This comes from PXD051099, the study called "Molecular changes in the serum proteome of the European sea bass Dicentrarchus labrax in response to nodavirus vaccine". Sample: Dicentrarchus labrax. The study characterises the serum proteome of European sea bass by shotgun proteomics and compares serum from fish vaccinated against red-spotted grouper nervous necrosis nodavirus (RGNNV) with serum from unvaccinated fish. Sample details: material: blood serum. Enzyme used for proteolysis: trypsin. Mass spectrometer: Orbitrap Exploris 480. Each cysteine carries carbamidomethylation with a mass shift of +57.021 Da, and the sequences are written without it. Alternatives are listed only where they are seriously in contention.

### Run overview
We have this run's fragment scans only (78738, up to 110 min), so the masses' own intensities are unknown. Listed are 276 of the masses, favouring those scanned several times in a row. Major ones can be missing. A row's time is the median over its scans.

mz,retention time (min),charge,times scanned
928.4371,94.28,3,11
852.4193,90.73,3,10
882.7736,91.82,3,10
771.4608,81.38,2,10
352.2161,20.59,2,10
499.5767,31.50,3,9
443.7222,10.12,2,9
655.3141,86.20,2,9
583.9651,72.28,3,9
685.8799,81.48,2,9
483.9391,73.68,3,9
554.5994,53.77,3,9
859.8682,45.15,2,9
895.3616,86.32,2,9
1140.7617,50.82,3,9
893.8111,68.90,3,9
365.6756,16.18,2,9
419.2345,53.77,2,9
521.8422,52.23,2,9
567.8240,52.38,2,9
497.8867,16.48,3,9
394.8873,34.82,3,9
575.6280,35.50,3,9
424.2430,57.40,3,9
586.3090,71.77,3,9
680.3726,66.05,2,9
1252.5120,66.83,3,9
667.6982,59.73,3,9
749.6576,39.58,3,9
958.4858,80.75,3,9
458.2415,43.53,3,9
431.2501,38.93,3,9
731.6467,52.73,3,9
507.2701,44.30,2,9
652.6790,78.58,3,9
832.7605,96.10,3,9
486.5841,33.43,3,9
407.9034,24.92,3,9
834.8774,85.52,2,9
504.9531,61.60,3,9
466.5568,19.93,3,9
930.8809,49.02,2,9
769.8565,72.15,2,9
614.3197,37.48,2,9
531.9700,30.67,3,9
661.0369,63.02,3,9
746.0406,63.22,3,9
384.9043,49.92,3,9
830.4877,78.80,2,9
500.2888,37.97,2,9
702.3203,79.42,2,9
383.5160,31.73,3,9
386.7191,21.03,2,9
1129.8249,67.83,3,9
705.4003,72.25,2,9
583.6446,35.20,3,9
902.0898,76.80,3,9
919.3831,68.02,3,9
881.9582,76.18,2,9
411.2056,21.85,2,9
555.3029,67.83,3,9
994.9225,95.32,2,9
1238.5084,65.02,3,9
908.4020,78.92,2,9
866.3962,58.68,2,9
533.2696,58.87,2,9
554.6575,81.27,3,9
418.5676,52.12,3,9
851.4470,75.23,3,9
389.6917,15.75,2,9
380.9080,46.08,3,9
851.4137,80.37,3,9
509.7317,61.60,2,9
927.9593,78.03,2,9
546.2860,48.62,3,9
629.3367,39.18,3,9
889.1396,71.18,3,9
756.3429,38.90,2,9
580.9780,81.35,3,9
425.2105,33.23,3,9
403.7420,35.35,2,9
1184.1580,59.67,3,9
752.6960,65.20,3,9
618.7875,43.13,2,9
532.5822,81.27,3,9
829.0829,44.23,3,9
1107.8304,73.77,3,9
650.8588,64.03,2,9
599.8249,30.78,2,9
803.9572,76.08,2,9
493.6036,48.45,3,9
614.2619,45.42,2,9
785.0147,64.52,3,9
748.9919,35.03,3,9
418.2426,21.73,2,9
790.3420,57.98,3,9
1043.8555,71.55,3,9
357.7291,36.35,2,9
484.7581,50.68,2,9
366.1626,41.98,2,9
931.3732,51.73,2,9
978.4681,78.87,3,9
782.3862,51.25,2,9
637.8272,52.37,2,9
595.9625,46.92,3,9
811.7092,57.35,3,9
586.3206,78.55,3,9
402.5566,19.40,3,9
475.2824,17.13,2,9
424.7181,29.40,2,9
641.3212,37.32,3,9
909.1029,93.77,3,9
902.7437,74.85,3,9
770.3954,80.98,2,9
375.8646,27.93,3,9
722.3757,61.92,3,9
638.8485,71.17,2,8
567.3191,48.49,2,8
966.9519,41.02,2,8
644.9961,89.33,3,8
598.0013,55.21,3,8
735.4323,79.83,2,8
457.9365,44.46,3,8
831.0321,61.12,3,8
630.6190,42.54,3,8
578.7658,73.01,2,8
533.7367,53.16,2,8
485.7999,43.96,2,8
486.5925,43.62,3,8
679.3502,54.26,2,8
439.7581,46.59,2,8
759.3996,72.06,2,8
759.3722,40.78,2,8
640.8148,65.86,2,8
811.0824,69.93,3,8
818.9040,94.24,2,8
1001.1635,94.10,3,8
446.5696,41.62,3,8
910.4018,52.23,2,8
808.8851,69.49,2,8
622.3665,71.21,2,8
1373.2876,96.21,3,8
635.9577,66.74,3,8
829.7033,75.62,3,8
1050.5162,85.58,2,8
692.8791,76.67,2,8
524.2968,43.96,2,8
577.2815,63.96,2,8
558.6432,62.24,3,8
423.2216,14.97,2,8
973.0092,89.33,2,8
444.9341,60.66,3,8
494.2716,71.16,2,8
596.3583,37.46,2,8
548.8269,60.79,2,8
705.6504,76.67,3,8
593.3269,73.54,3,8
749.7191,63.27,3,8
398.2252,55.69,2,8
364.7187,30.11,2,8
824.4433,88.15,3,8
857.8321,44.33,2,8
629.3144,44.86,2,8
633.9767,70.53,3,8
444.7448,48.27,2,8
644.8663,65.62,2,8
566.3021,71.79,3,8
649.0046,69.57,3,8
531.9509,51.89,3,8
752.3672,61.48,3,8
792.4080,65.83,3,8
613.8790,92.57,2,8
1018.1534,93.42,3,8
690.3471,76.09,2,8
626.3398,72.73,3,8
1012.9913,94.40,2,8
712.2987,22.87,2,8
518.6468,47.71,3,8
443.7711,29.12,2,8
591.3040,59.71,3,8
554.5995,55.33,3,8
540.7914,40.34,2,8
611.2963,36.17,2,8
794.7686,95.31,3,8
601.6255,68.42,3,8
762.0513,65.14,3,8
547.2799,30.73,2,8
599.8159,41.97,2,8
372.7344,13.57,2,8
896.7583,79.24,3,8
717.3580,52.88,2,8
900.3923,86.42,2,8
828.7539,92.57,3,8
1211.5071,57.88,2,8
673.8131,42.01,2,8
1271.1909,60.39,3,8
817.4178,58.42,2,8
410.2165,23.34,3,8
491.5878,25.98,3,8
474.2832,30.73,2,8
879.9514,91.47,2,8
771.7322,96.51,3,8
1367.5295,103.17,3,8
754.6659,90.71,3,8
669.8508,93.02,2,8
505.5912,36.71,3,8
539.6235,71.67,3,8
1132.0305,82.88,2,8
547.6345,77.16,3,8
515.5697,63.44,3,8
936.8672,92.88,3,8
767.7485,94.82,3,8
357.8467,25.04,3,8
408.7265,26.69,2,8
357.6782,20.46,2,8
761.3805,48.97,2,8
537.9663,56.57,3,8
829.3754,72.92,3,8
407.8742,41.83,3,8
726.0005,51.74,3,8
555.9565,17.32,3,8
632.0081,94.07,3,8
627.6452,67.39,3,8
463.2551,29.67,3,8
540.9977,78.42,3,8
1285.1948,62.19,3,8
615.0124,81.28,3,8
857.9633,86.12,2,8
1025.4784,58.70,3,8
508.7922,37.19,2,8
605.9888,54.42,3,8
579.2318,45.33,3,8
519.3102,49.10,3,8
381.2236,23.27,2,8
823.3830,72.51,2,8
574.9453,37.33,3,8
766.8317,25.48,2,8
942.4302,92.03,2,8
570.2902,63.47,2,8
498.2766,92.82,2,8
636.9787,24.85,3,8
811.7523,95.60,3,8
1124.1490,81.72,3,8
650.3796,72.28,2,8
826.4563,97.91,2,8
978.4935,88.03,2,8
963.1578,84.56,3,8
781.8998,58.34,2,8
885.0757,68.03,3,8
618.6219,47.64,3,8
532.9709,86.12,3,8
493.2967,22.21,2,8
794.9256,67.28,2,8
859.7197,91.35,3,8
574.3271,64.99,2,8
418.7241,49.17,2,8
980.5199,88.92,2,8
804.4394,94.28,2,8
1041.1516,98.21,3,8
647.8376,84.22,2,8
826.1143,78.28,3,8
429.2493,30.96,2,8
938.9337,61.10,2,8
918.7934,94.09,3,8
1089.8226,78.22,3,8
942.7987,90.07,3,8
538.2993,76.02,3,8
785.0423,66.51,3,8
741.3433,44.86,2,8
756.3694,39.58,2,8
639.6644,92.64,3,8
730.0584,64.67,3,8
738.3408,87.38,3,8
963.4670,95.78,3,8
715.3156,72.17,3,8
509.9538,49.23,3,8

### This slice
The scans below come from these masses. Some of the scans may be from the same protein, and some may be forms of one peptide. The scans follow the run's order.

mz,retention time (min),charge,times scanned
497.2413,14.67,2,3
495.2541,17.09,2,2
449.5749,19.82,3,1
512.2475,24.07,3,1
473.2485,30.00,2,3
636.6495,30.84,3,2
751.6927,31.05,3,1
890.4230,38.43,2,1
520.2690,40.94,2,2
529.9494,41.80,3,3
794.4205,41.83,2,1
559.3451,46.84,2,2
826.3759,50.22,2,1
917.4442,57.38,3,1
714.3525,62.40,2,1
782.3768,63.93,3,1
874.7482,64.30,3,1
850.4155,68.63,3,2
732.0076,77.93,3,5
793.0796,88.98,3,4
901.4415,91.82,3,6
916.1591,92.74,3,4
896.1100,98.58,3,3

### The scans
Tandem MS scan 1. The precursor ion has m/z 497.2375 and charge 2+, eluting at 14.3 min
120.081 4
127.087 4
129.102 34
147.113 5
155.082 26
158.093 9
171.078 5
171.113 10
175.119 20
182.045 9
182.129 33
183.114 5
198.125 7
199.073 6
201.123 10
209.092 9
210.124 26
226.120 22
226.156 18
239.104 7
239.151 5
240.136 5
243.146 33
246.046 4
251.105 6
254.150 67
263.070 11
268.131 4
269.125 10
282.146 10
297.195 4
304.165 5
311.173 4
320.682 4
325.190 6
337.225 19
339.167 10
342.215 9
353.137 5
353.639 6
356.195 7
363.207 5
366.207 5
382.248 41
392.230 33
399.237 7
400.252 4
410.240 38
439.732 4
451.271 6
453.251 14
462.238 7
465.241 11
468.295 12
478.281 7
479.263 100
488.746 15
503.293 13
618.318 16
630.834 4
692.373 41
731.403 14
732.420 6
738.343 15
Best match: DM[Oxidation]LDAKER [90%]
Source protein: Apolipoprotein Eb (A0A8C4DAF8)
Fragment assignments: 175.119 [y1 +R] | 304.165 [y2 +E] | 503.293 [y4 +AK] | 618.318 [y5 +D] | 731.403 [y6 +L] | 366.207 [y6++] | 439.732 [y7++ +M[Oxidation]] | 263.070 [b2 +DM[Oxidation]] | 158.093 [y1-NH3] | 243.146 [y4-H2O++] | 199.073 [b2-CH4SO] | 465.241 [precursor-CH4SO++]

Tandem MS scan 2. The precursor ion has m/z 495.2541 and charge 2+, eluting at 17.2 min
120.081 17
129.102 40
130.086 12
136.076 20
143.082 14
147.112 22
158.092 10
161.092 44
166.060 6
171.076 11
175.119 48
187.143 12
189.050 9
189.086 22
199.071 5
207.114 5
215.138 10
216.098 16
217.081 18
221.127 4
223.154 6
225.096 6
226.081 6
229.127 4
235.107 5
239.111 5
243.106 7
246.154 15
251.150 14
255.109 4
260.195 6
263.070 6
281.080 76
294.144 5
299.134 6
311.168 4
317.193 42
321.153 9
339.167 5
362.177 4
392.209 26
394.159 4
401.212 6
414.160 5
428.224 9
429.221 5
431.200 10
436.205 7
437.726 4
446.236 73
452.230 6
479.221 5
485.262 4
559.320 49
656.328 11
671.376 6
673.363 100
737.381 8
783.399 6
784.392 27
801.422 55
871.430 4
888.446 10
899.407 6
Best match: TSQNLEAAR [99%]
Source protein: Apolipoprotein Eb (A0A8C4DAF8)
Fragment assignments: 175.119 [y1 +R] | 246.154 [y2 +A] | 317.193 [y3 +A] | 446.236 [y4 +E] | 559.320 [y5 +L] | 673.363 [y6 +N] | 801.422 [y7 +Q] | 401.212 [y7++] | 888.446 [y8 +S] | 189.086 [b2 +TS] | 158.092 [y1-NH3] | 229.127 [y2-NH3] | 428.224 [y4-H2O] | 656.328 [y6-NH3] | 784.392 [y7-NH3] | 392.209 [y7-H2O++] | 871.430 [y8-NH3] | 171.076 [b2-H2O] | 299.134 [b3-H2O] | 414.160 [b4-NH3] | 161.092 [a2] | 143.082 [internal AA] | 216.098 [internal SQ] | 243.106 [internal QN]

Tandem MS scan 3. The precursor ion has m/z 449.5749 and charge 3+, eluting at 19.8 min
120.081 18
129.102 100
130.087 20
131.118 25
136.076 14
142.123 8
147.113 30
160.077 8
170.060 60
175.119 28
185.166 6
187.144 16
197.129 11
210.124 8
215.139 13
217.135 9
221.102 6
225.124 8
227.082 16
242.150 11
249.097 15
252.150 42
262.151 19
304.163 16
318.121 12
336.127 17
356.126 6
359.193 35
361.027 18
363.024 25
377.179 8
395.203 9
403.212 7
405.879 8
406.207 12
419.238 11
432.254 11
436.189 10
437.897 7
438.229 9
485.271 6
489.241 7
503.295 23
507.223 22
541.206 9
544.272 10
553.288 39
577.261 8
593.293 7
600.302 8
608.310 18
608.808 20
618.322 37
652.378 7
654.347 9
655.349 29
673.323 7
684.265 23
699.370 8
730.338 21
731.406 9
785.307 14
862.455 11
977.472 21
Compared with scan 1, this peptide measures about 353.24 Da heavier. Recurring here: that scan's y1, y2, y4, y5 and y6.
Best match: LQKDMLDAKER [99%]
Source protein: Apolipoprotein Eb (A0A8C4DAF8)
Fragment assignments: 175.119 [y1 +R] | 304.163 [y2 +E] | 432.254 [y3 +K] | 503.295 [y4 +A] | 252.150 [y4++] | 618.322 [y5 +D] | 731.406 [y6 +L] | 862.455 [y7 +M] | 977.472 [y8 +D] | 489.241 [y8++] | 553.288 [y9++ +K] | 242.150 [b2 +LQ] | 485.271 [b4 +KD] | 600.302 [y5-H2O] | 608.310 [y10-H2O++] | 608.808 [y10-NH3++] | 225.124 [b2-NH3]

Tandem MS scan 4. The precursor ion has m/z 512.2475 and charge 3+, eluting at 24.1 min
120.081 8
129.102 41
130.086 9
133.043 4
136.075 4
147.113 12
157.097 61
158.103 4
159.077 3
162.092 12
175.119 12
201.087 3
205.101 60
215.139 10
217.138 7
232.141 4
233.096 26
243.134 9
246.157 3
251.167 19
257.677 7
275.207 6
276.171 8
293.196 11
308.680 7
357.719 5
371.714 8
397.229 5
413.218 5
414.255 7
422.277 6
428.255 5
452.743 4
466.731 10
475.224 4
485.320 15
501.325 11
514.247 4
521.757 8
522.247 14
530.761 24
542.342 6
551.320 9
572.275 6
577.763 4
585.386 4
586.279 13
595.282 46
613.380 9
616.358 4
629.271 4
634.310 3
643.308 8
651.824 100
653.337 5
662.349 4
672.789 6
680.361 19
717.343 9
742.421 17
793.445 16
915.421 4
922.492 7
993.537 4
Best match: TMLEQNSDDVRAR [99%]
Source protein: Apolipoprotein Eb (A0A8C4DAF8)
Fragment assignments: 175.119 [y1 +R] | 246.157 [y2 +A] | 501.325 [y4 +VR] | 251.167 [y4++] | 616.358 [y5 +D] | 308.680 [y5++] | 466.731 [y8++ +NSD] | 530.761 [y9++ +Q] | 595.282 [y10++ +E] | 651.824 [y11++ +L] | 717.343 [y12++ +M] | 233.096 [b2 +TM] | 475.224 [b4 +LE] | 915.421 [y8-NH3] | 521.757 [y9-H2O++] | 522.247 [y9-NH3++] | 586.279 [y10-H2O++] | 643.308 [y11-NH3++] | 205.101 [a2] | 215.139 [internal LE-CO] | 243.134 [internal LE]

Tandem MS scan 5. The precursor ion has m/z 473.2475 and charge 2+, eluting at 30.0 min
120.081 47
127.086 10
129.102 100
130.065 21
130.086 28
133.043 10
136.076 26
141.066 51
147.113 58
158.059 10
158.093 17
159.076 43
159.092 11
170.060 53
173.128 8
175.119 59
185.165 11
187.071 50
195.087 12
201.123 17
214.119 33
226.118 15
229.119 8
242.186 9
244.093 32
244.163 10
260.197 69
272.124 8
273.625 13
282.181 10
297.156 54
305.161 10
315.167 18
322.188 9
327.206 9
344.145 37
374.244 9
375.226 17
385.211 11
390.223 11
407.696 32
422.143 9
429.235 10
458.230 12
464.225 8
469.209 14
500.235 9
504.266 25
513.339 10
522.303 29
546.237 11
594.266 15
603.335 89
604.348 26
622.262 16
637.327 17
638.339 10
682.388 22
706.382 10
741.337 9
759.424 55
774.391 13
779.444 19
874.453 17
Best match: ADGVVEDIK [99%]
Source protein: Apolipoprotein Eb (A0A8C4DAF8)
Fragment assignments: 147.113 [y1 +K] | 260.197 [y2 +I] | 375.226 [y3 +D] | 504.266 [y4 +E] | 603.335 [y5 +V] | 759.424 [y7 +GV] | 874.453 [y8 +D] | 187.071 [b2 +AD] | 244.093 [b3 +G] | 129.102 [y1-H2O] | 130.086 [y1-NH3] | 242.186 [y2-H2O] | 159.076 [a2] | 272.124 [internal DGV] | 344.145 [internal VED] | 385.211 [internal GVVE]

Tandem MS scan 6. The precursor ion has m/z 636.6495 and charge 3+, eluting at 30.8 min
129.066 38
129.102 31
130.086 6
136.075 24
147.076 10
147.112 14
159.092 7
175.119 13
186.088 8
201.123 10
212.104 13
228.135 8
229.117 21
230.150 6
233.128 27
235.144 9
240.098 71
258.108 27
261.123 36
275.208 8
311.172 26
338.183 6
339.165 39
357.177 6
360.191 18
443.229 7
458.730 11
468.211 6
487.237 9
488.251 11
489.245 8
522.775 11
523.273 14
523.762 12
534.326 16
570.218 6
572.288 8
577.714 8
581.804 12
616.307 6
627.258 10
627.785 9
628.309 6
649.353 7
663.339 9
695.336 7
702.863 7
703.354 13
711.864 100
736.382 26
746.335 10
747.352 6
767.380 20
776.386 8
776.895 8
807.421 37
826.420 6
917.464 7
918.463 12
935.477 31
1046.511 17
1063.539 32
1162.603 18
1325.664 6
Best match: EQVEPYVQQASDSATKK [99%]
Source protein: Apolipoprotein Eb (A0A8C4DAF8)
Fragment assignments: 147.112 [y1 +K] | 275.208 [y2 +K] | 534.326 [y5 +SAT] | 649.353 [y6 +D] | 736.382 [y7 +S] | 807.421 [y8 +A] | 935.477 [y9 +Q] | 1063.539 [y10 +Q] | 1162.603 [y11 +V] | 581.804 [y11++] | 1325.664 [y12 +Y] | 663.339 [y12++] | 711.864 [y13++ +P] | 776.386 [y14++ +E] | 258.108 [b2 +EQ] | 357.177 [b3 +V] | 746.335 [b6 +EPY] | 129.102 [y1-H2O] | 130.086 [y1-NH3] | 917.464 [y9-H2O] | 1046.511 [y10-NH3] | 523.273 [y10-H2O++] | 523.762 [y10-NH3++] | 702.863 [y13-H2O++] | 703.354 [y13-NH3++] | 767.380 [y14-H2O++] | 240.098 [b2-H2O] | 339.165 [b3-H2O] | 468.211 [b4-H2O] | 201.123 [internal VE-CO] | 228.135 [internal QV] | 229.117 [internal VE] | 230.150 [internal TK] | 233.128 [internal PY-CO] | 261.123 [internal PY] | 360.191 [internal PYV] | 488.251 [internal PYVQ] | 616.307 [internal PYVQQ] | 136.075 [imm. Y] | 776.895 [y14++ iso1]

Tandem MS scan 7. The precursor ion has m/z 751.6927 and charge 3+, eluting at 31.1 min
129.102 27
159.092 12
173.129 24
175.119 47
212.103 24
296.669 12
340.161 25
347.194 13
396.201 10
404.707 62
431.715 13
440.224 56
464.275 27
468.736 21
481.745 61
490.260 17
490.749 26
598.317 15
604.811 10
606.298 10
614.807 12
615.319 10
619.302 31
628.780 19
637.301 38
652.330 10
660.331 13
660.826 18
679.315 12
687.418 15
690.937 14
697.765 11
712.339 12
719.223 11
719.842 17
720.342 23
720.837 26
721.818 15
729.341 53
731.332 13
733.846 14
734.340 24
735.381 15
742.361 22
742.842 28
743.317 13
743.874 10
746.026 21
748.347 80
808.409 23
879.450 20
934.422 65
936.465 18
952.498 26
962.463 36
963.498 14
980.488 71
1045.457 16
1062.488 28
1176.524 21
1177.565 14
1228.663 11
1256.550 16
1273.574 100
Best match: RAVHQTDATPNQWEETVDR [99%]
Source protein: Apolipoprotein Eb (A0A8C4DAF8)
Fragment assignments: 175.119 [y1 +R] | 490.260 [y4 +TVD] | 619.302 [y5 +E] | 748.347 [y6 +E] | 934.422 [y7 +W] | 1062.488 [y8 +Q] | 1176.524 [y9 +N] | 1273.574 [y10 +P] | 637.301 [y10++] | 464.275 [b4] | 296.669 [b5++ +Q] | 347.194 [b6++ +T] | 808.409 [b7 +D] | 404.707 [b7++] | 879.450 [b8 +A] | 440.224 [b8++] | 980.488 [b9 +T] | 490.749 [b9++] | 660.331 [b12++ +PNQ] | 731.332 [y6-NH3] | 1045.457 [y8-NH3] | 1256.550 [y10-NH3] | 628.780 [y10-NH3++] | 679.315 [y11-NH3++] | 396.201 [b7-NH3++] | 431.715 [b8-NH3++] | 962.463 [b9-H2O] | 481.745 [b9-H2O++] | 952.498 [a9] | 746.026 [precursor-NH3+++] | 212.103 [internal PN] | 340.161 [internal PNQ] | 159.092 [imm. W]

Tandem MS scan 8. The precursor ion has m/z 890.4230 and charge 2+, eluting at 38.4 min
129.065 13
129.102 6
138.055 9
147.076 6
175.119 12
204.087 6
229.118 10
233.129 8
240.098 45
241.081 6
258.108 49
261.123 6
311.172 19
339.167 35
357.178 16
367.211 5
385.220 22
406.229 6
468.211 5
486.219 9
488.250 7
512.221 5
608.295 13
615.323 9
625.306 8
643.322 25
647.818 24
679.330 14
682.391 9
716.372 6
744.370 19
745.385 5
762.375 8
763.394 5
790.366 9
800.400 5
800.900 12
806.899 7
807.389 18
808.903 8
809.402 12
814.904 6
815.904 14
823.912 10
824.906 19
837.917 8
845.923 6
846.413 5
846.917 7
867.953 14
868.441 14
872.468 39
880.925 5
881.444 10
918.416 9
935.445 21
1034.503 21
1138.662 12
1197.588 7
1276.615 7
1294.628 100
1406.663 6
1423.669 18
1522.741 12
Compared with scan 6, the neutral mass is about 128.10 Da lighter. The peaks in common include scan 6's b2 and b3. Moved by the same mass: scan 6's y5 to 406.229 (y4 here), y7 to 608.295 (y6 here), y8 to 679.330 (y7 here), y9 to 807.389 (y8 here), y10 to 935.445 (y9 here).
Best match: EQVEPYVQQASDSATK [99%]
Source protein: Apolipoprotein Eb (A0A8C4DAF8)
Fragment assignments: 406.229 [y4] | 608.295 [y6 +SD] | 679.330 [y7 +A] | 807.389 [y8 +Q] | 935.445 [y9 +Q] | 1034.503 [y10 +V] | 1197.588 [y11 +Y] | 1294.628 [y12 +P] | 647.818 [y12++] | 1423.669 [y13 +E] | 1522.741 [y14 +V] | 258.108 [b2 +EQ] | 357.178 [b3 +V] | 486.219 [b4 +E] | 129.102 [y1-H2O] | 790.366 [y8-NH3] | 918.416 [y9-NH3] | 1276.615 [y12-H2O] | 1406.663 [y13-NH3] | 240.098 [b2-H2O] | 241.081 [b2-NH3] | 339.167 [b3-H2O] | 468.211 [b4-H2O] | 229.118 [internal VE] | 233.129 [internal PY-CO] | 261.123 [internal PY] | 488.250 [internal PYVQ]

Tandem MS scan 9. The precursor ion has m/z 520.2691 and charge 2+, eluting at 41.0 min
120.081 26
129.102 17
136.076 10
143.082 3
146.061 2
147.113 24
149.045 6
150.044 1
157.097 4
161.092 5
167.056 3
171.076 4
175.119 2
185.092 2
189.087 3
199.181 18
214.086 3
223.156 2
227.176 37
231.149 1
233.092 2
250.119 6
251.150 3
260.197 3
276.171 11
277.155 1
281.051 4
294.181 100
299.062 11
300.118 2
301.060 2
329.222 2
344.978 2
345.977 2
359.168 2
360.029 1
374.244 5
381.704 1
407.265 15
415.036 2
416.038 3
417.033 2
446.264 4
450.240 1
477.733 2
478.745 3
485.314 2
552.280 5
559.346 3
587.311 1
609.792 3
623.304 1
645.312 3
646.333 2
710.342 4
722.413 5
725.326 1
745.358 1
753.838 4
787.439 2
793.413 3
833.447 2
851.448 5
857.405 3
Best match: STEYLGELK [99%]
Source protein: Apolipoprotein Eb (A0A8C4DAF8)
Fragment assignments: 147.113 [y1 +K] | 260.197 [y2 +L] | 446.264 [y4 +GE] | 559.346 [y5 +L] | 722.413 [y6 +Y] | 851.448 [y7 +E] | 189.087 [b2 +ST] | 129.102 [y1-H2O] | 833.447 [y7-H2O] | 171.076 [b2-H2O] | 300.118 [b3-H2O] | 161.092 [a2] | 136.076 [imm. Y]

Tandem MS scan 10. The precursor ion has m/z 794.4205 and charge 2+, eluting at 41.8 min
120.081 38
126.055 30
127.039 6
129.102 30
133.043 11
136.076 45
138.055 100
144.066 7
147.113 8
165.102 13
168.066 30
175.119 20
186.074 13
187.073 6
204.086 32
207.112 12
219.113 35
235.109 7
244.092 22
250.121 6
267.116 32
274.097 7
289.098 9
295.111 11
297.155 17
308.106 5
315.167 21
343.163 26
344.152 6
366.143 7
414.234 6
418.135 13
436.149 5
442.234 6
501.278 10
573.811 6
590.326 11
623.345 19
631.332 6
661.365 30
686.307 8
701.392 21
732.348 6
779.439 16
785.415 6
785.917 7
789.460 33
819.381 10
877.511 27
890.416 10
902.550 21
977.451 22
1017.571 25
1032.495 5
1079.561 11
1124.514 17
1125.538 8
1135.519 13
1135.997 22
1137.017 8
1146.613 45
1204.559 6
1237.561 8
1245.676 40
Compared with scan 5, the neutral mass is about 642.35 Da heavier. The peaks in common include scan 5's b2 and b3. Moved by the same mass: scan 5's y1 to 789.460 (y7 here), y2 to 902.550 (y8 here), y3 to 1017.571 (y9 here), y4 to 1146.613 (y10 here), y5 to 1245.676 (y11 here).
Best match: ADGVVEDIKASQLSR [99%]
Source protein: Apolipoprotein Eb (A0A8C4DAF8)
Fragment assignments: 175.119 [y1 +R] | 590.326 [y5] | 661.365 [y6 +A] | 789.460 [y7 +K] | 902.550 [y8 +I] | 1017.571 [y9 +D] | 1146.613 [y10 +E] | 573.811 [y10++] | 1245.676 [y11 +V] | 623.345 [y11++] | 701.392 [y13++ +GV] | 187.073 [b2 +AD] | 244.092 [b3 +G] | 343.163 [b4 +V] | 442.234 [b5 +V] | 686.307 [b7 +ED] | 315.167 [a4] | 414.234 [a5] | 785.415 [precursor-H2O++] | 785.917 [precursor-NH3++]

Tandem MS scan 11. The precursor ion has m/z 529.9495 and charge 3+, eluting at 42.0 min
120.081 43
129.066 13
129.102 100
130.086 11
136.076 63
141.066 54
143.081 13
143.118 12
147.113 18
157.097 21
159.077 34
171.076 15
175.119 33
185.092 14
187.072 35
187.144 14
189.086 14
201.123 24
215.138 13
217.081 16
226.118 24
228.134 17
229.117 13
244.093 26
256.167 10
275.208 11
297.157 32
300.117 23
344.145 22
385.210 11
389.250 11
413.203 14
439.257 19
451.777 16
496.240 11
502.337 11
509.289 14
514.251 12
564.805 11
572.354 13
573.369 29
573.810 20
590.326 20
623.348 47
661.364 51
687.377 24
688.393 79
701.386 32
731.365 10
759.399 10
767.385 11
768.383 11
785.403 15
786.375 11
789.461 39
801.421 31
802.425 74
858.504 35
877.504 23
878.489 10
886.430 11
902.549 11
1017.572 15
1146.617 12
The same neutral mass as scan 10, at another charge and at about the same time. The peaks in common include that scan's y6, y7, y8, y9, y10, y10++, y11++ and y13++.
Best match: ADGVVEDIKASQLSR [99%]
Source protein: Apolipoprotein Eb (A0A8C4DAF8)
Fragment assignments: 175.119 [y1 +R] | 590.326 [y5] | 661.364 [y6 +A] | 789.461 [y7 +K] | 902.549 [y8 +I] | 451.777 [y8++] | 1017.572 [y9 +D] | 509.289 [y9++] | 1146.617 [y10 +E] | 573.810 [y10++] | 623.348 [y11++ +V] | 701.386 [y13++ +GV] | 187.072 [b2 +AD] | 244.093 [b3 +G] | 564.805 [y10-H2O++] | 159.077 [a2] | 256.167 [internal GVV] | 344.145 [internal VED] | 385.210 [internal GVVE]

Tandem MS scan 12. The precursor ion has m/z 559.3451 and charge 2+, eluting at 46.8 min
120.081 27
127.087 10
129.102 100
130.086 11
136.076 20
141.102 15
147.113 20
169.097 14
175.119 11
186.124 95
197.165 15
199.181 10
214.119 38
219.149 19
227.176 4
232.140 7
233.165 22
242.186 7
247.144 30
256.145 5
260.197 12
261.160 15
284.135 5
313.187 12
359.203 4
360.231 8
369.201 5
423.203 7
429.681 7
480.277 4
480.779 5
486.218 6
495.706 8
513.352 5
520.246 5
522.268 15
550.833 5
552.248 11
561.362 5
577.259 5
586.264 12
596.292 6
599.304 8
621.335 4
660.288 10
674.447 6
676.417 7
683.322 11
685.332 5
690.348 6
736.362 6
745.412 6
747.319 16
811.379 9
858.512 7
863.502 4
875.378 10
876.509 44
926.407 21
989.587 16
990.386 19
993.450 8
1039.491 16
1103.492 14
Best match: KISDISTILK [90%]
Source protein: Apolipoprotein Eb (A0A8C4DAF8)
Fragment assignments: 147.113 [y1 +K] | 260.197 [y2 +L] | 561.362 [y5 +STI] | 674.447 [y6 +I] | 876.509 [y8 +SD] | 989.587 [y9 +I] | 242.186 [b2 +KI] | 745.412 [b7] | 129.102 [y1-H2O] | 130.086 [y1-NH3] | 550.833 [precursor-NH3++]
Further peaks fit a co-eluting peptide: NVVFIIDQSGSM[Oxidation]HGR (3+, m/z 559.28): 175.119 [y1] | 214.119 [b2] | 232.140 [y2] | 313.187 [b3] | 369.201 [y3] | 660.288 [y6] | 747.319 [y7] | 875.378 [y8] | 1103.492 [y10]

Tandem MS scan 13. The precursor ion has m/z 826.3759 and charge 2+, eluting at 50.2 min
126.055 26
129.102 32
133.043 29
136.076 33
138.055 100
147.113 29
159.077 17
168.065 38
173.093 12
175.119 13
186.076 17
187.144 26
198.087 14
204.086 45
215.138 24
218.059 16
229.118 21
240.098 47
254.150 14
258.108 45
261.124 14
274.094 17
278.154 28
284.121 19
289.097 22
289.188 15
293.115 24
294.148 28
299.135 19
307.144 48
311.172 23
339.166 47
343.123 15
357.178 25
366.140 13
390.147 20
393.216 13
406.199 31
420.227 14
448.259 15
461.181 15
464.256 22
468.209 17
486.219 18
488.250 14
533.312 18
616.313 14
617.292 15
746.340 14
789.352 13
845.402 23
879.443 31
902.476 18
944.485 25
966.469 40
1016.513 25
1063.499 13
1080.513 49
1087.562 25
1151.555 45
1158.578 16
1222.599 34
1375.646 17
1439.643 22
Against scan 8, this peptide measures about 128.09 Da lighter. Shared peaks include scan 8's b2, b3 and b4.
Best match: EQVEPYVQQASDSAT [80%]
Source protein: Apolipoprotein Eb (A0A8C4DAF8), if the peptide is right
Fragment assignments: 258.108 [b2 +EQ] | 357.178 [b3 +V] | 486.219 [b4 +E] | 746.340 [b6 +PY] | 845.402 [b7 +V] | 173.093 [y2-H2O] | 240.098 [b2-H2O] | 339.166 [b3-H2O] | 468.209 [b4-H2O] | 136.076 [imm. Y]

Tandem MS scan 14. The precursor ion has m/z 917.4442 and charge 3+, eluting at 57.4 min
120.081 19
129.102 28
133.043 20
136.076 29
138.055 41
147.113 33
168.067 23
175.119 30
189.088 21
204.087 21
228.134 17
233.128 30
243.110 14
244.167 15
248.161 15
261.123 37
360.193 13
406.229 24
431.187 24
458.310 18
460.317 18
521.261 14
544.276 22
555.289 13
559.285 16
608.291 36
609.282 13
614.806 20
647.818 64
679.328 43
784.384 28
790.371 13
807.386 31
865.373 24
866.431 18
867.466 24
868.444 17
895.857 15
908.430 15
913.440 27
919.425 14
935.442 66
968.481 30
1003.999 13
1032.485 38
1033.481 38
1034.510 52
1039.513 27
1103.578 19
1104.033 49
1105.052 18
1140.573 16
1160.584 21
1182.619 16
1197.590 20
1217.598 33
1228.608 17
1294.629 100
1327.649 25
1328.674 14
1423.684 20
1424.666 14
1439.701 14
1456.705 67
Against scan 8, this peptide measures about 970.48 Da heavier. Recurring here: scan 8's y7, y8, y9, y10, y11, y12, y12++ and y13. Moved by the same mass: that scan's b2 to 1228.608 (b11 here), b3 to 1327.649 (b12 here), b4 to 1456.705 (b13 here).
Best match: TSQNLEAAREQVEPYVQQASDSATK [99%]
Source protein: Apolipoprotein Eb (A0A8C4DAF8)
Fragment assignments: 147.113 [y1 +K] | 248.161 [y2 +T] | 406.229 [y4 +SA] | 521.261 [y5 +D] | 608.291 [y6 +S] | 679.328 [y7 +A] | 807.386 [y8 +Q] | 935.442 [y9 +Q] | 1034.510 [y10 +V] | 1197.590 [y11 +Y] | 1294.629 [y12 +P] | 647.818 [y12++] | 1423.684 [y13 +E] | 968.481 [y17++] | 1003.999 [y18++ +A] | 1039.513 [y19++ +A] | 1104.033 [y20++ +E] | 1160.584 [y21++ +L] | 1217.598 [y22++ +N] | 189.088 [b2 +TS] | 431.187 [b4 +QN] | 544.276 [b5 +L] | 1228.608 [b11] | 614.806 [b11++] | 1327.649 [b12 +V] | 1456.705 [b13 +E] | 908.430 [b16++ +PYV] | 129.102 [y1-H2O] | 790.371 [y8-NH3] | 1439.701 [b13-NH3] | 228.134 [internal NL] | 233.128 [internal PY-CO] | 243.110 [internal QN] | 261.123 [internal PY] | 360.193 [internal PYV] | 136.076 [imm. Y]

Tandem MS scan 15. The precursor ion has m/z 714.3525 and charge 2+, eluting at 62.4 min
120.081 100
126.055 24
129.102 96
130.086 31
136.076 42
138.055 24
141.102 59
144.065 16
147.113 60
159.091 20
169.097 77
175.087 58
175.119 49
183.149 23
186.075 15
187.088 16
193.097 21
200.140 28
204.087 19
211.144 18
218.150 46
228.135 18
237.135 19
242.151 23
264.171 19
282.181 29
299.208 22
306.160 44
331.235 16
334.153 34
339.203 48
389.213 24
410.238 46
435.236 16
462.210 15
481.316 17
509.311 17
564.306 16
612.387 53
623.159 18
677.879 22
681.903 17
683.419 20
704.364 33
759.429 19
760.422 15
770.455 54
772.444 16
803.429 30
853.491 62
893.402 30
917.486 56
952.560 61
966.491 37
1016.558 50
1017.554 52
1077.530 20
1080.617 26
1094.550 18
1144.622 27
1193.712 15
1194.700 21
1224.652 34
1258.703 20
Best match: FWQYVSDINQK [99%]
Source protein: Apolipoprotein Eb (A0A8C4DAF8)
Fragment assignments: 147.113 [y1 +K] | 389.213 [y3 +NQ] | 704.364 [y6 +SDI] | 803.429 [y7 +V] | 966.491 [y8 +Y] | 1094.550 [y9 +Q] | 334.153 [b2 +FW] | 462.210 [b3 +Q] | 129.102 [y1-H2O] | 130.086 [y1-NH3] | 1077.530 [y9-NH3] | 306.160 [a2] | 120.081 [imm. F] | 136.076 [imm. Y] | 159.091 [imm. W]

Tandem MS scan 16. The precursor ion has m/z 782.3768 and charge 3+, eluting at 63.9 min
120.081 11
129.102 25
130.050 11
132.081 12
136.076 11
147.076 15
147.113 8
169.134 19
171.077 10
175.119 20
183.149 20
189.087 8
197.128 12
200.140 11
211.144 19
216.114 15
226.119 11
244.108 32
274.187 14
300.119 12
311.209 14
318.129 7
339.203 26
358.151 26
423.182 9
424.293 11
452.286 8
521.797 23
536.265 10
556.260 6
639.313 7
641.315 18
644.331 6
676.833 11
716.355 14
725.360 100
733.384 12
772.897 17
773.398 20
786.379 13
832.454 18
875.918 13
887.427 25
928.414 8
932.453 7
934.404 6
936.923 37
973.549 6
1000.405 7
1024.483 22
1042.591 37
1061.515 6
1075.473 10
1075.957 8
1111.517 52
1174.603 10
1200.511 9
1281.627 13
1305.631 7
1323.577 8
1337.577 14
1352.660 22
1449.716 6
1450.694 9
Best match: STEYLGELKTM[Oxidation]LEQNSDDVR via the M+1 peak [70%]
Source protein: Apolipoprotein Eb (A0A8C4DAF8), if the peptide is right
Fragment assignments: 175.119 [y1 +R] | 274.187 [y2 +V] | 1323.577 [y11] | 875.918 [y15++] | 932.453 [y16++ +L] | 189.087 [b2 +ST] | 318.129 [b3 +E] | 244.108 [y4-NH3++] | 171.077 [b2-H2O] | 300.119 [b3-H2O] | 136.076 [imm. Y]

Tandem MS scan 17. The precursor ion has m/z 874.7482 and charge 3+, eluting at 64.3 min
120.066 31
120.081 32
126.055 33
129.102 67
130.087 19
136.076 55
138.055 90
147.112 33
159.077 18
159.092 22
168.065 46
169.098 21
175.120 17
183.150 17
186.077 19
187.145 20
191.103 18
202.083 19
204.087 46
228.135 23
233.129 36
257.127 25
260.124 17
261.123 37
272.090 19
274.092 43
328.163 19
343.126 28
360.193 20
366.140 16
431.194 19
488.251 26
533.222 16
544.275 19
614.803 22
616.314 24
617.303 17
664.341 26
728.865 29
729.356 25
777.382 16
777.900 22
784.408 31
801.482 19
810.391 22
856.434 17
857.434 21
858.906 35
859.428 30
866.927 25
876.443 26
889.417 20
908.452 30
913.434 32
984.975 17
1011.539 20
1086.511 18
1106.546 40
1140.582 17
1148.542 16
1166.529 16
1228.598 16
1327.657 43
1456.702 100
Relative to scan 14, this peptide measures about 128.09 Da lighter. The peaks in common include scan 14's b4, b5, b11, b11++, b12 and b13. Shifted by that mass: that scan's y12 to 1166.529 (y11 here).
Best match: TSQNLEAAREQVEPYVQQASDSAT [90%]
Source protein: Apolipoprotein Eb (A0A8C4DAF8)
Fragment assignments: 120.066 [y1 +T] | 191.103 [y2 +A] | 1166.529 [y11] | 431.194 [b4] | 544.275 [b5 +L] | 1228.598 [b11] | 614.803 [b11++] | 1327.657 [b12 +V] | 664.341 [b12++] | 1456.702 [b13 +E] | 728.865 [b13++] | 777.382 [b14++ +P] | 858.906 [b15++ +Y] | 908.452 [b16++ +V] | 260.124 [y3-H2O] | 533.222 [y6-H2O] | 1148.542 [y11-H2O] | 1106.546 [b20-H2O++] | 328.163 [internal QQA] | 360.193 [internal PYV] | 488.251 [internal PYVQ] | 616.314 [internal PYVQQ] | 136.076 [imm. Y]

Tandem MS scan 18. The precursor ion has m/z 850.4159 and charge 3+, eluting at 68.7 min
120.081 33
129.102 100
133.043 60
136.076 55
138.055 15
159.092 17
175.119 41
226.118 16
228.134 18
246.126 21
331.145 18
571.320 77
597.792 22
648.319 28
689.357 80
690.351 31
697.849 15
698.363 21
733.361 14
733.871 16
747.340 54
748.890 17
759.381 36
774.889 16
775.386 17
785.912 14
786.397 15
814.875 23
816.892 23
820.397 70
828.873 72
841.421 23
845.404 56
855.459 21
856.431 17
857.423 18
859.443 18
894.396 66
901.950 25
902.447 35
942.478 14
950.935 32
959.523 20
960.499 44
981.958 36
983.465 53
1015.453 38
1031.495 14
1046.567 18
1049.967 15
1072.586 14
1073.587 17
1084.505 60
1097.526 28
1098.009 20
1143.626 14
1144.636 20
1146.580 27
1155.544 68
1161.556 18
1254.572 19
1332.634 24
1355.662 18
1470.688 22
Best match: LNKDTQEIHDTVATYMGELQSR [99%]
Source protein: Apolipoprotein Eb (A0A8C4DAF8)
Fragment assignments: 175.119 [y1 +R] | 689.357 [y6] | 820.397 [y7 +M] | 983.465 [y8 +Y] | 1084.505 [y9 +T] | 1155.544 [y10 +A] | 1355.662 [y12 +TV] | 1470.688 [y13 +D] | 1161.556 [y20++] | 228.134 [b2 +LN] | 942.478 [b8] | 597.792 [b10++ +HD] | 648.319 [b11++ +T] | 697.849 [b12++ +V] | 733.361 [b13++ +A] | 774.889 [b14-H2O++] | 775.386 [b14-NH3++] | 950.935 [b17-NH3++] | 1015.453 [b18-NH3++] | 136.076 [imm. Y]

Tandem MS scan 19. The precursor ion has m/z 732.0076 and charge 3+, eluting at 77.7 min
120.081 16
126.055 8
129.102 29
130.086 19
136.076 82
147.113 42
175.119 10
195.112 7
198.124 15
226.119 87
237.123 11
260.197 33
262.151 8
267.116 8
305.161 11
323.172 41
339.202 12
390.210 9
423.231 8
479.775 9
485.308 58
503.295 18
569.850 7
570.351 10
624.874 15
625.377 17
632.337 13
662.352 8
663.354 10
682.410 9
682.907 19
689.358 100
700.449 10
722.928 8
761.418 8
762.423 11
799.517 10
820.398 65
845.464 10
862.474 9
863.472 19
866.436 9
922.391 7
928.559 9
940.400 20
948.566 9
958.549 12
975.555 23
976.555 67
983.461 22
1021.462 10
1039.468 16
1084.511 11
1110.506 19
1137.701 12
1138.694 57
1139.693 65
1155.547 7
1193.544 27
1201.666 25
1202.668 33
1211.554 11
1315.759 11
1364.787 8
Against scan 18, the neutral mass is about 355.22 Da lighter. The peaks in common include scan 18's y1, y6, y7, y8, y9 and y10.
Best match: DTQEIHDTVATYMGELQSR [99%]
Source protein: Apolipoprotein Eb (A0A8C4DAF8)
Fragment assignments: 175.119 [y1 +R] | 262.151 [y2 +S] | 390.210 [y3 +Q] | 503.295 [y4 +L] | 632.337 [y5 +E] | 689.358 [y6 +G] | 820.398 [y7 +M] | 983.461 [y8 +Y] | 1084.511 [y9 +T] | 1155.547 [y10 +A] | 940.400 [b8] | 1039.468 [b9 +V] | 1110.506 [b10 +A] | 1211.554 [b11 +T] | 922.391 [b8-H2O] | 1021.462 [b9-H2O] | 1193.544 [b11-H2O] | 136.076 [imm. Y]

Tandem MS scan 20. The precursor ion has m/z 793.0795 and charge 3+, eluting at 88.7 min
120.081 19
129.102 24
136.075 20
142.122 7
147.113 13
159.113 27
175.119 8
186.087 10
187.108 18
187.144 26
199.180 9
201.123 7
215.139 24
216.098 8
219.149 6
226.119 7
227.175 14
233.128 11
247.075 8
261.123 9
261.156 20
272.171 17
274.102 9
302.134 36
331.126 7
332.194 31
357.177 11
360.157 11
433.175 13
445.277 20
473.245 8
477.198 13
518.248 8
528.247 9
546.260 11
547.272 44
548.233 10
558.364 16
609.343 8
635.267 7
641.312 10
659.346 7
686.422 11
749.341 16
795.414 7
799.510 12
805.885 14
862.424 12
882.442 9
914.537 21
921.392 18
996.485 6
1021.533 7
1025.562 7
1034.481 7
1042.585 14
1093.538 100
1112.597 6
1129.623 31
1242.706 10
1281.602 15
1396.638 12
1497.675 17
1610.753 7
Best match: LTPYTDASTGQLSQDLQLLANK [99%]
Source protein: Apolipoprotein Eb (A0A8C4DAF8)
Fragment assignments: 147.113 [y1 +K] | 261.156 [y2 +N] | 332.194 [y3 +A] | 445.277 [y4 +L] | 558.364 [y5 +L] | 686.422 [y6 +Q] | 799.510 [y7 +L] | 914.537 [y8 +D] | 1042.585 [y9 +Q] | 1129.623 [y10 +S] | 1242.706 [y11 +L] | 215.139 [b2 +LT] | 129.102 [y1-H2O] | 1025.562 [y9-NH3] | 1112.597 [y10-NH3] | 187.144 [a2] | 274.102 [internal DAS] | 331.126 [internal SQD] | 357.177 [internal QDL] | 477.198 [internal PYTD] | 548.233 [internal PYTDA] | 635.267 [internal PYTDAS] | 136.075 [imm. Y]

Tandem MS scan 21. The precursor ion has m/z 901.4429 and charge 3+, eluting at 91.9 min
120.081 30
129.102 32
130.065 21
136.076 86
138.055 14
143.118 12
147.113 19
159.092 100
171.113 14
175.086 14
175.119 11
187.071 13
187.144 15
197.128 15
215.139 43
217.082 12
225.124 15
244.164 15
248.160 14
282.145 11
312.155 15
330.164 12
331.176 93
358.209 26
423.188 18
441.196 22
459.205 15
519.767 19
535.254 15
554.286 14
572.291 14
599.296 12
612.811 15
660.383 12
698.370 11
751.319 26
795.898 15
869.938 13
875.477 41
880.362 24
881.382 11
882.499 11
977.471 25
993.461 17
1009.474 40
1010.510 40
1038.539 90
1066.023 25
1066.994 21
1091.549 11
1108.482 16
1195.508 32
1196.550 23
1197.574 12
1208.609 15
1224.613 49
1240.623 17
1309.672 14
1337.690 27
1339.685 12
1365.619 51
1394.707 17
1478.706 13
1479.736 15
Best match: ELDTLITDTM[Oxidation]AELTTYRDDIQTK [90%]
Source protein: Apolipoprotein Eb (A0A8C4DAF8)
Fragment assignments: 147.113 [y1 +K] | 248.160 [y2 +T] | 1038.539 [y8] | 519.767 [y8++] | 1240.623 [y10 +TT] | 1009.474 [y17++] | 1066.023 [y18++ +I] | 459.205 [b4] | 572.291 [b5 +L] | 129.102 [y1-H2O] | 358.209 [y3-H2O] | 977.471 [y17-CH4SO++] | 225.124 [b2-H2O] | 441.196 [b4-H2O] | 554.286 [b5-H2O] | 215.139 [a2] | 330.164 [a3] | 136.076 [imm. Y]

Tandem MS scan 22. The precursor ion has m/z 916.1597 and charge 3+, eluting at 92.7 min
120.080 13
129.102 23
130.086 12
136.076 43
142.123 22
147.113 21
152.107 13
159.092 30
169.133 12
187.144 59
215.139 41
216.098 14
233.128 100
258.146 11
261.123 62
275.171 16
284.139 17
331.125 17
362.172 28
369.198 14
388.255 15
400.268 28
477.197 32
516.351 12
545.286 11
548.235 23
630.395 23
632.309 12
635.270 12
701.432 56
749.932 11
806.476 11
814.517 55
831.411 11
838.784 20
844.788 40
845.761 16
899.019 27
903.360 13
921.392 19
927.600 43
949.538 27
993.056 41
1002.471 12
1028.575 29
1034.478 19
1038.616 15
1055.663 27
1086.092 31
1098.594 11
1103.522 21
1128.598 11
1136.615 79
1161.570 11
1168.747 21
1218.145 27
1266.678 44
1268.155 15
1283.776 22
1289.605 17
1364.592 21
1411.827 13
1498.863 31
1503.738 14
Relative to scan 20, this peptide measures about 369.24 Da heavier. The peaks in common include scan 20's b2 and y1. Moved by the same mass: that scan's y2 to 630.395 (y5 here), y3 to 701.432 (y6 here), y4 to 814.517 (y7 here), y5 to 927.600 (y8 here), y6 to 1055.663 (y9 here).
Best match: LTPYTDASTGQLSQDLQLLANKLQK [99%]
Source protein: Apolipoprotein Eb (A0A8C4DAF8)
Fragment assignments: 147.113 [y1 +K] | 275.171 [y2 +Q] | 388.255 [y3 +L] | 516.351 [y4 +K] | 630.395 [y5 +N] | 701.432 [y6 +A] | 814.517 [y7 +L] | 927.600 [y8 +L] | 1055.663 [y9 +Q] | 1168.747 [y10 +L] | 1283.776 [y11 +D] | 1411.827 [y12 +Q] | 1498.863 [y13 +S] | 749.932 [y13++] | 806.476 [y14++ +L] | 899.019 [y16++ +GQ] | 949.538 [y17++ +T] | 993.056 [y18++ +S] | 1028.575 [y19++ +A] | 1086.092 [y20++ +D] | 1136.615 [y21++ +T] | 1218.145 [y22++ +Y] | 1266.678 [y23++ +P] | 844.788 [y23+++] | 215.139 [b2 +LT] | 129.102 [y1-H2O] | 130.086 [y1-NH3] | 258.146 [y2-NH3] | 187.144 [a2] | 216.098 [internal SQ] | 233.128 [internal PY-CO] | 261.123 [internal PY] | 331.125 [internal SQD] | 362.172 [internal TPY] | 477.197 [internal PYTD] | 548.235 [internal PYTDA] | 635.270 [internal PYTDAS] | 136.076 [imm. Y]

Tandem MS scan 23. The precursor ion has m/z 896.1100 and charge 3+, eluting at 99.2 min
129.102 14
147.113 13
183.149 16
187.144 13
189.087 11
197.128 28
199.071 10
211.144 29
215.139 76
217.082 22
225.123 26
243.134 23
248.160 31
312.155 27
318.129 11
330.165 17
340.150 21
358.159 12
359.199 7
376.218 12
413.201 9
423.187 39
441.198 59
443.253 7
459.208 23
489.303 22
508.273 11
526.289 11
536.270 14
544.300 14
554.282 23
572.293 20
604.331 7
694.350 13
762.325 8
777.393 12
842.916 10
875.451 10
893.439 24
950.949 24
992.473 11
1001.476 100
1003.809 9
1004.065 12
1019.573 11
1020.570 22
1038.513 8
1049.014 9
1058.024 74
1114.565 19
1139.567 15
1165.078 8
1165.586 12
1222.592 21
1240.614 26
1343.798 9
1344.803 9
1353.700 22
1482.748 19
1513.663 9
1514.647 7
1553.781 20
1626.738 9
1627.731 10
Compared with scan 21, this peptide measures about 16.00 Da lighter. Recurring here: that scan's b4, b5, y1, y2 and y10. Moved by the same mass, divided by the ion's charge: scan 21's y17++ to 1001.476, y18++ to 1058.024.
Best match: ELDTLITDTMAELTTYRDDIQTK [99%]
Source protein: Apolipoprotein Eb (A0A8C4DAF8)
Fragment assignments: 147.113 [y1 +K] | 248.160 [y2 +T] | 376.218 [y3 +Q] | 489.303 [y4 +I] | 604.331 [y5 +D] | 875.451 [y7 +RD] | 1038.513 [y8 +Y] | 1139.567 [y9 +T] | 1240.614 [y10 +T] | 1353.700 [y11 +L] | 1482.748 [y12 +E] | 1553.781 [y13 +A] | 777.393 [y13++] | 842.916 [y14++ +M] | 893.439 [y15++ +T] | 950.949 [y16++ +D] | 1001.476 [y17++ +T] | 1058.024 [y18++ +I] | 1114.565 [y19++ +L] | 1165.078 [y20++ +T] | 1222.592 [y21++ +D] | 243.134 [b2 +EL] | 358.159 [b3 +D] | 459.208 [b4 +T] | 572.293 [b5 +L] | 129.102 [y1-H2O] | 992.473 [y17-H2O++] | 1049.014 [y18-H2O++] | 225.123 [b2-H2O] | 340.150 [b3-H2O] | 441.198 [b4-H2O] | 554.282 [b5-H2O] | 215.139 [a2] | 330.165 [a3] | 544.300 [a5] | 189.087 [internal DT-CO] | 199.071 [internal DT-H2O] | 217.082 [internal DT] | 318.129 [internal TDT] | 443.253 [internal LDTL] | 1165.586 [y20++ iso1]

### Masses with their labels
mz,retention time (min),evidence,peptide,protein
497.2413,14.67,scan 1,DM[Oxidation]LDAKER,Apolipoprotein Eb (A0A8C4DAF8)
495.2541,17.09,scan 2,TSQNLEAAR,Apolipoprotein Eb (A0A8C4DAF8)
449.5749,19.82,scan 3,LQKDMLDAKER,Apolipoprotein Eb (A0A8C4DAF8)
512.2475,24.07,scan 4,TMLEQNSDDVRAR,Apolipoprotein Eb (A0A8C4DAF8)
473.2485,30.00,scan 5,ADGVVEDIK,Apolipoprotein Eb (A0A8C4DAF8)
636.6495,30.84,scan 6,EQVEPYVQQASDSATKK,Apolipoprotein Eb (A0A8C4DAF8)
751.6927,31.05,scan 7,RAVHQTDATPNQWEETVDR,Apolipoprotein Eb (A0A8C4DAF8)
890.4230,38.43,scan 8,EQVEPYVQQASDSATK,Apolipoprotein Eb (A0A8C4DAF8)
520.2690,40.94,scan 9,STEYLGELK,Apolipoprotein Eb (A0A8C4DAF8)
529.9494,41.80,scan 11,ADGVVEDIKASQLSR,Apolipoprotein Eb (A0A8C4DAF8)
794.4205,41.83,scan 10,ADGVVEDIKASQLSR,Apolipoprotein Eb (A0A8C4DAF8)
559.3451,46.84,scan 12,KISDISTILK,Apolipoprotein Eb (A0A8C4DAF8)
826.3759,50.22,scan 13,EQVEPYVQQASDSAT (uncertain),"Apolipoprotein Eb (A0A8C4DAF8), if the peptide is right"
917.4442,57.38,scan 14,TSQNLEAAREQVEPYVQQASDSATK,Apolipoprotein Eb (A0A8C4DAF8)
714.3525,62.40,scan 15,FWQYVSDINQK,Apolipoprotein Eb (A0A8C4DAF8)
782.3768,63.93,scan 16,STEYLGELKTM[Oxidation]LEQNSDDVR via the M+1 peak (uncertain),"Apolipoprotein Eb (A0A8C4DAF8), if the peptide is right"
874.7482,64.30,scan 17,TSQNLEAAREQVEPYVQQASDSAT,Apolipoprotein Eb (A0A8C4DAF8)
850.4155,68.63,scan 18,LNKDTQEIHDTVATYMGELQSR,Apolipoprotein Eb (A0A8C4DAF8)
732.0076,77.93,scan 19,DTQEIHDTVATYMGELQSR,Apolipoprotein Eb (A0A8C4DAF8)
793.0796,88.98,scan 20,LTPYTDASTGQLSQDLQLLANK,Apolipoprotein Eb (A0A8C4DAF8)
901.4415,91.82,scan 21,ELDTLITDTM[Oxidation]AELTTYRDDIQTK,Apolipoprotein Eb (A0A8C4DAF8)
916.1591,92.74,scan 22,LTPYTDASTGQLSQDLQLLANKLQK,Apolipoprotein Eb (A0A8C4DAF8)
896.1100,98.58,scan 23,ELDTLITDTMAELTTYRDDIQTK,Apolipoprotein Eb (A0A8C4DAF8)

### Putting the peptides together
- Scans 1, 2, 3, 4, 5, 6, 7, 8, 9, 10, 11, 12, 14, 15, 17, 18, 19, 20, 21, 22 and 23: 19 peptides of Apolipoprotein Eb (A0A8C4DAF8). These scans cover residues 19-141 and 153-209 of its 276 residues. Scans 13 and 16 may belong here too.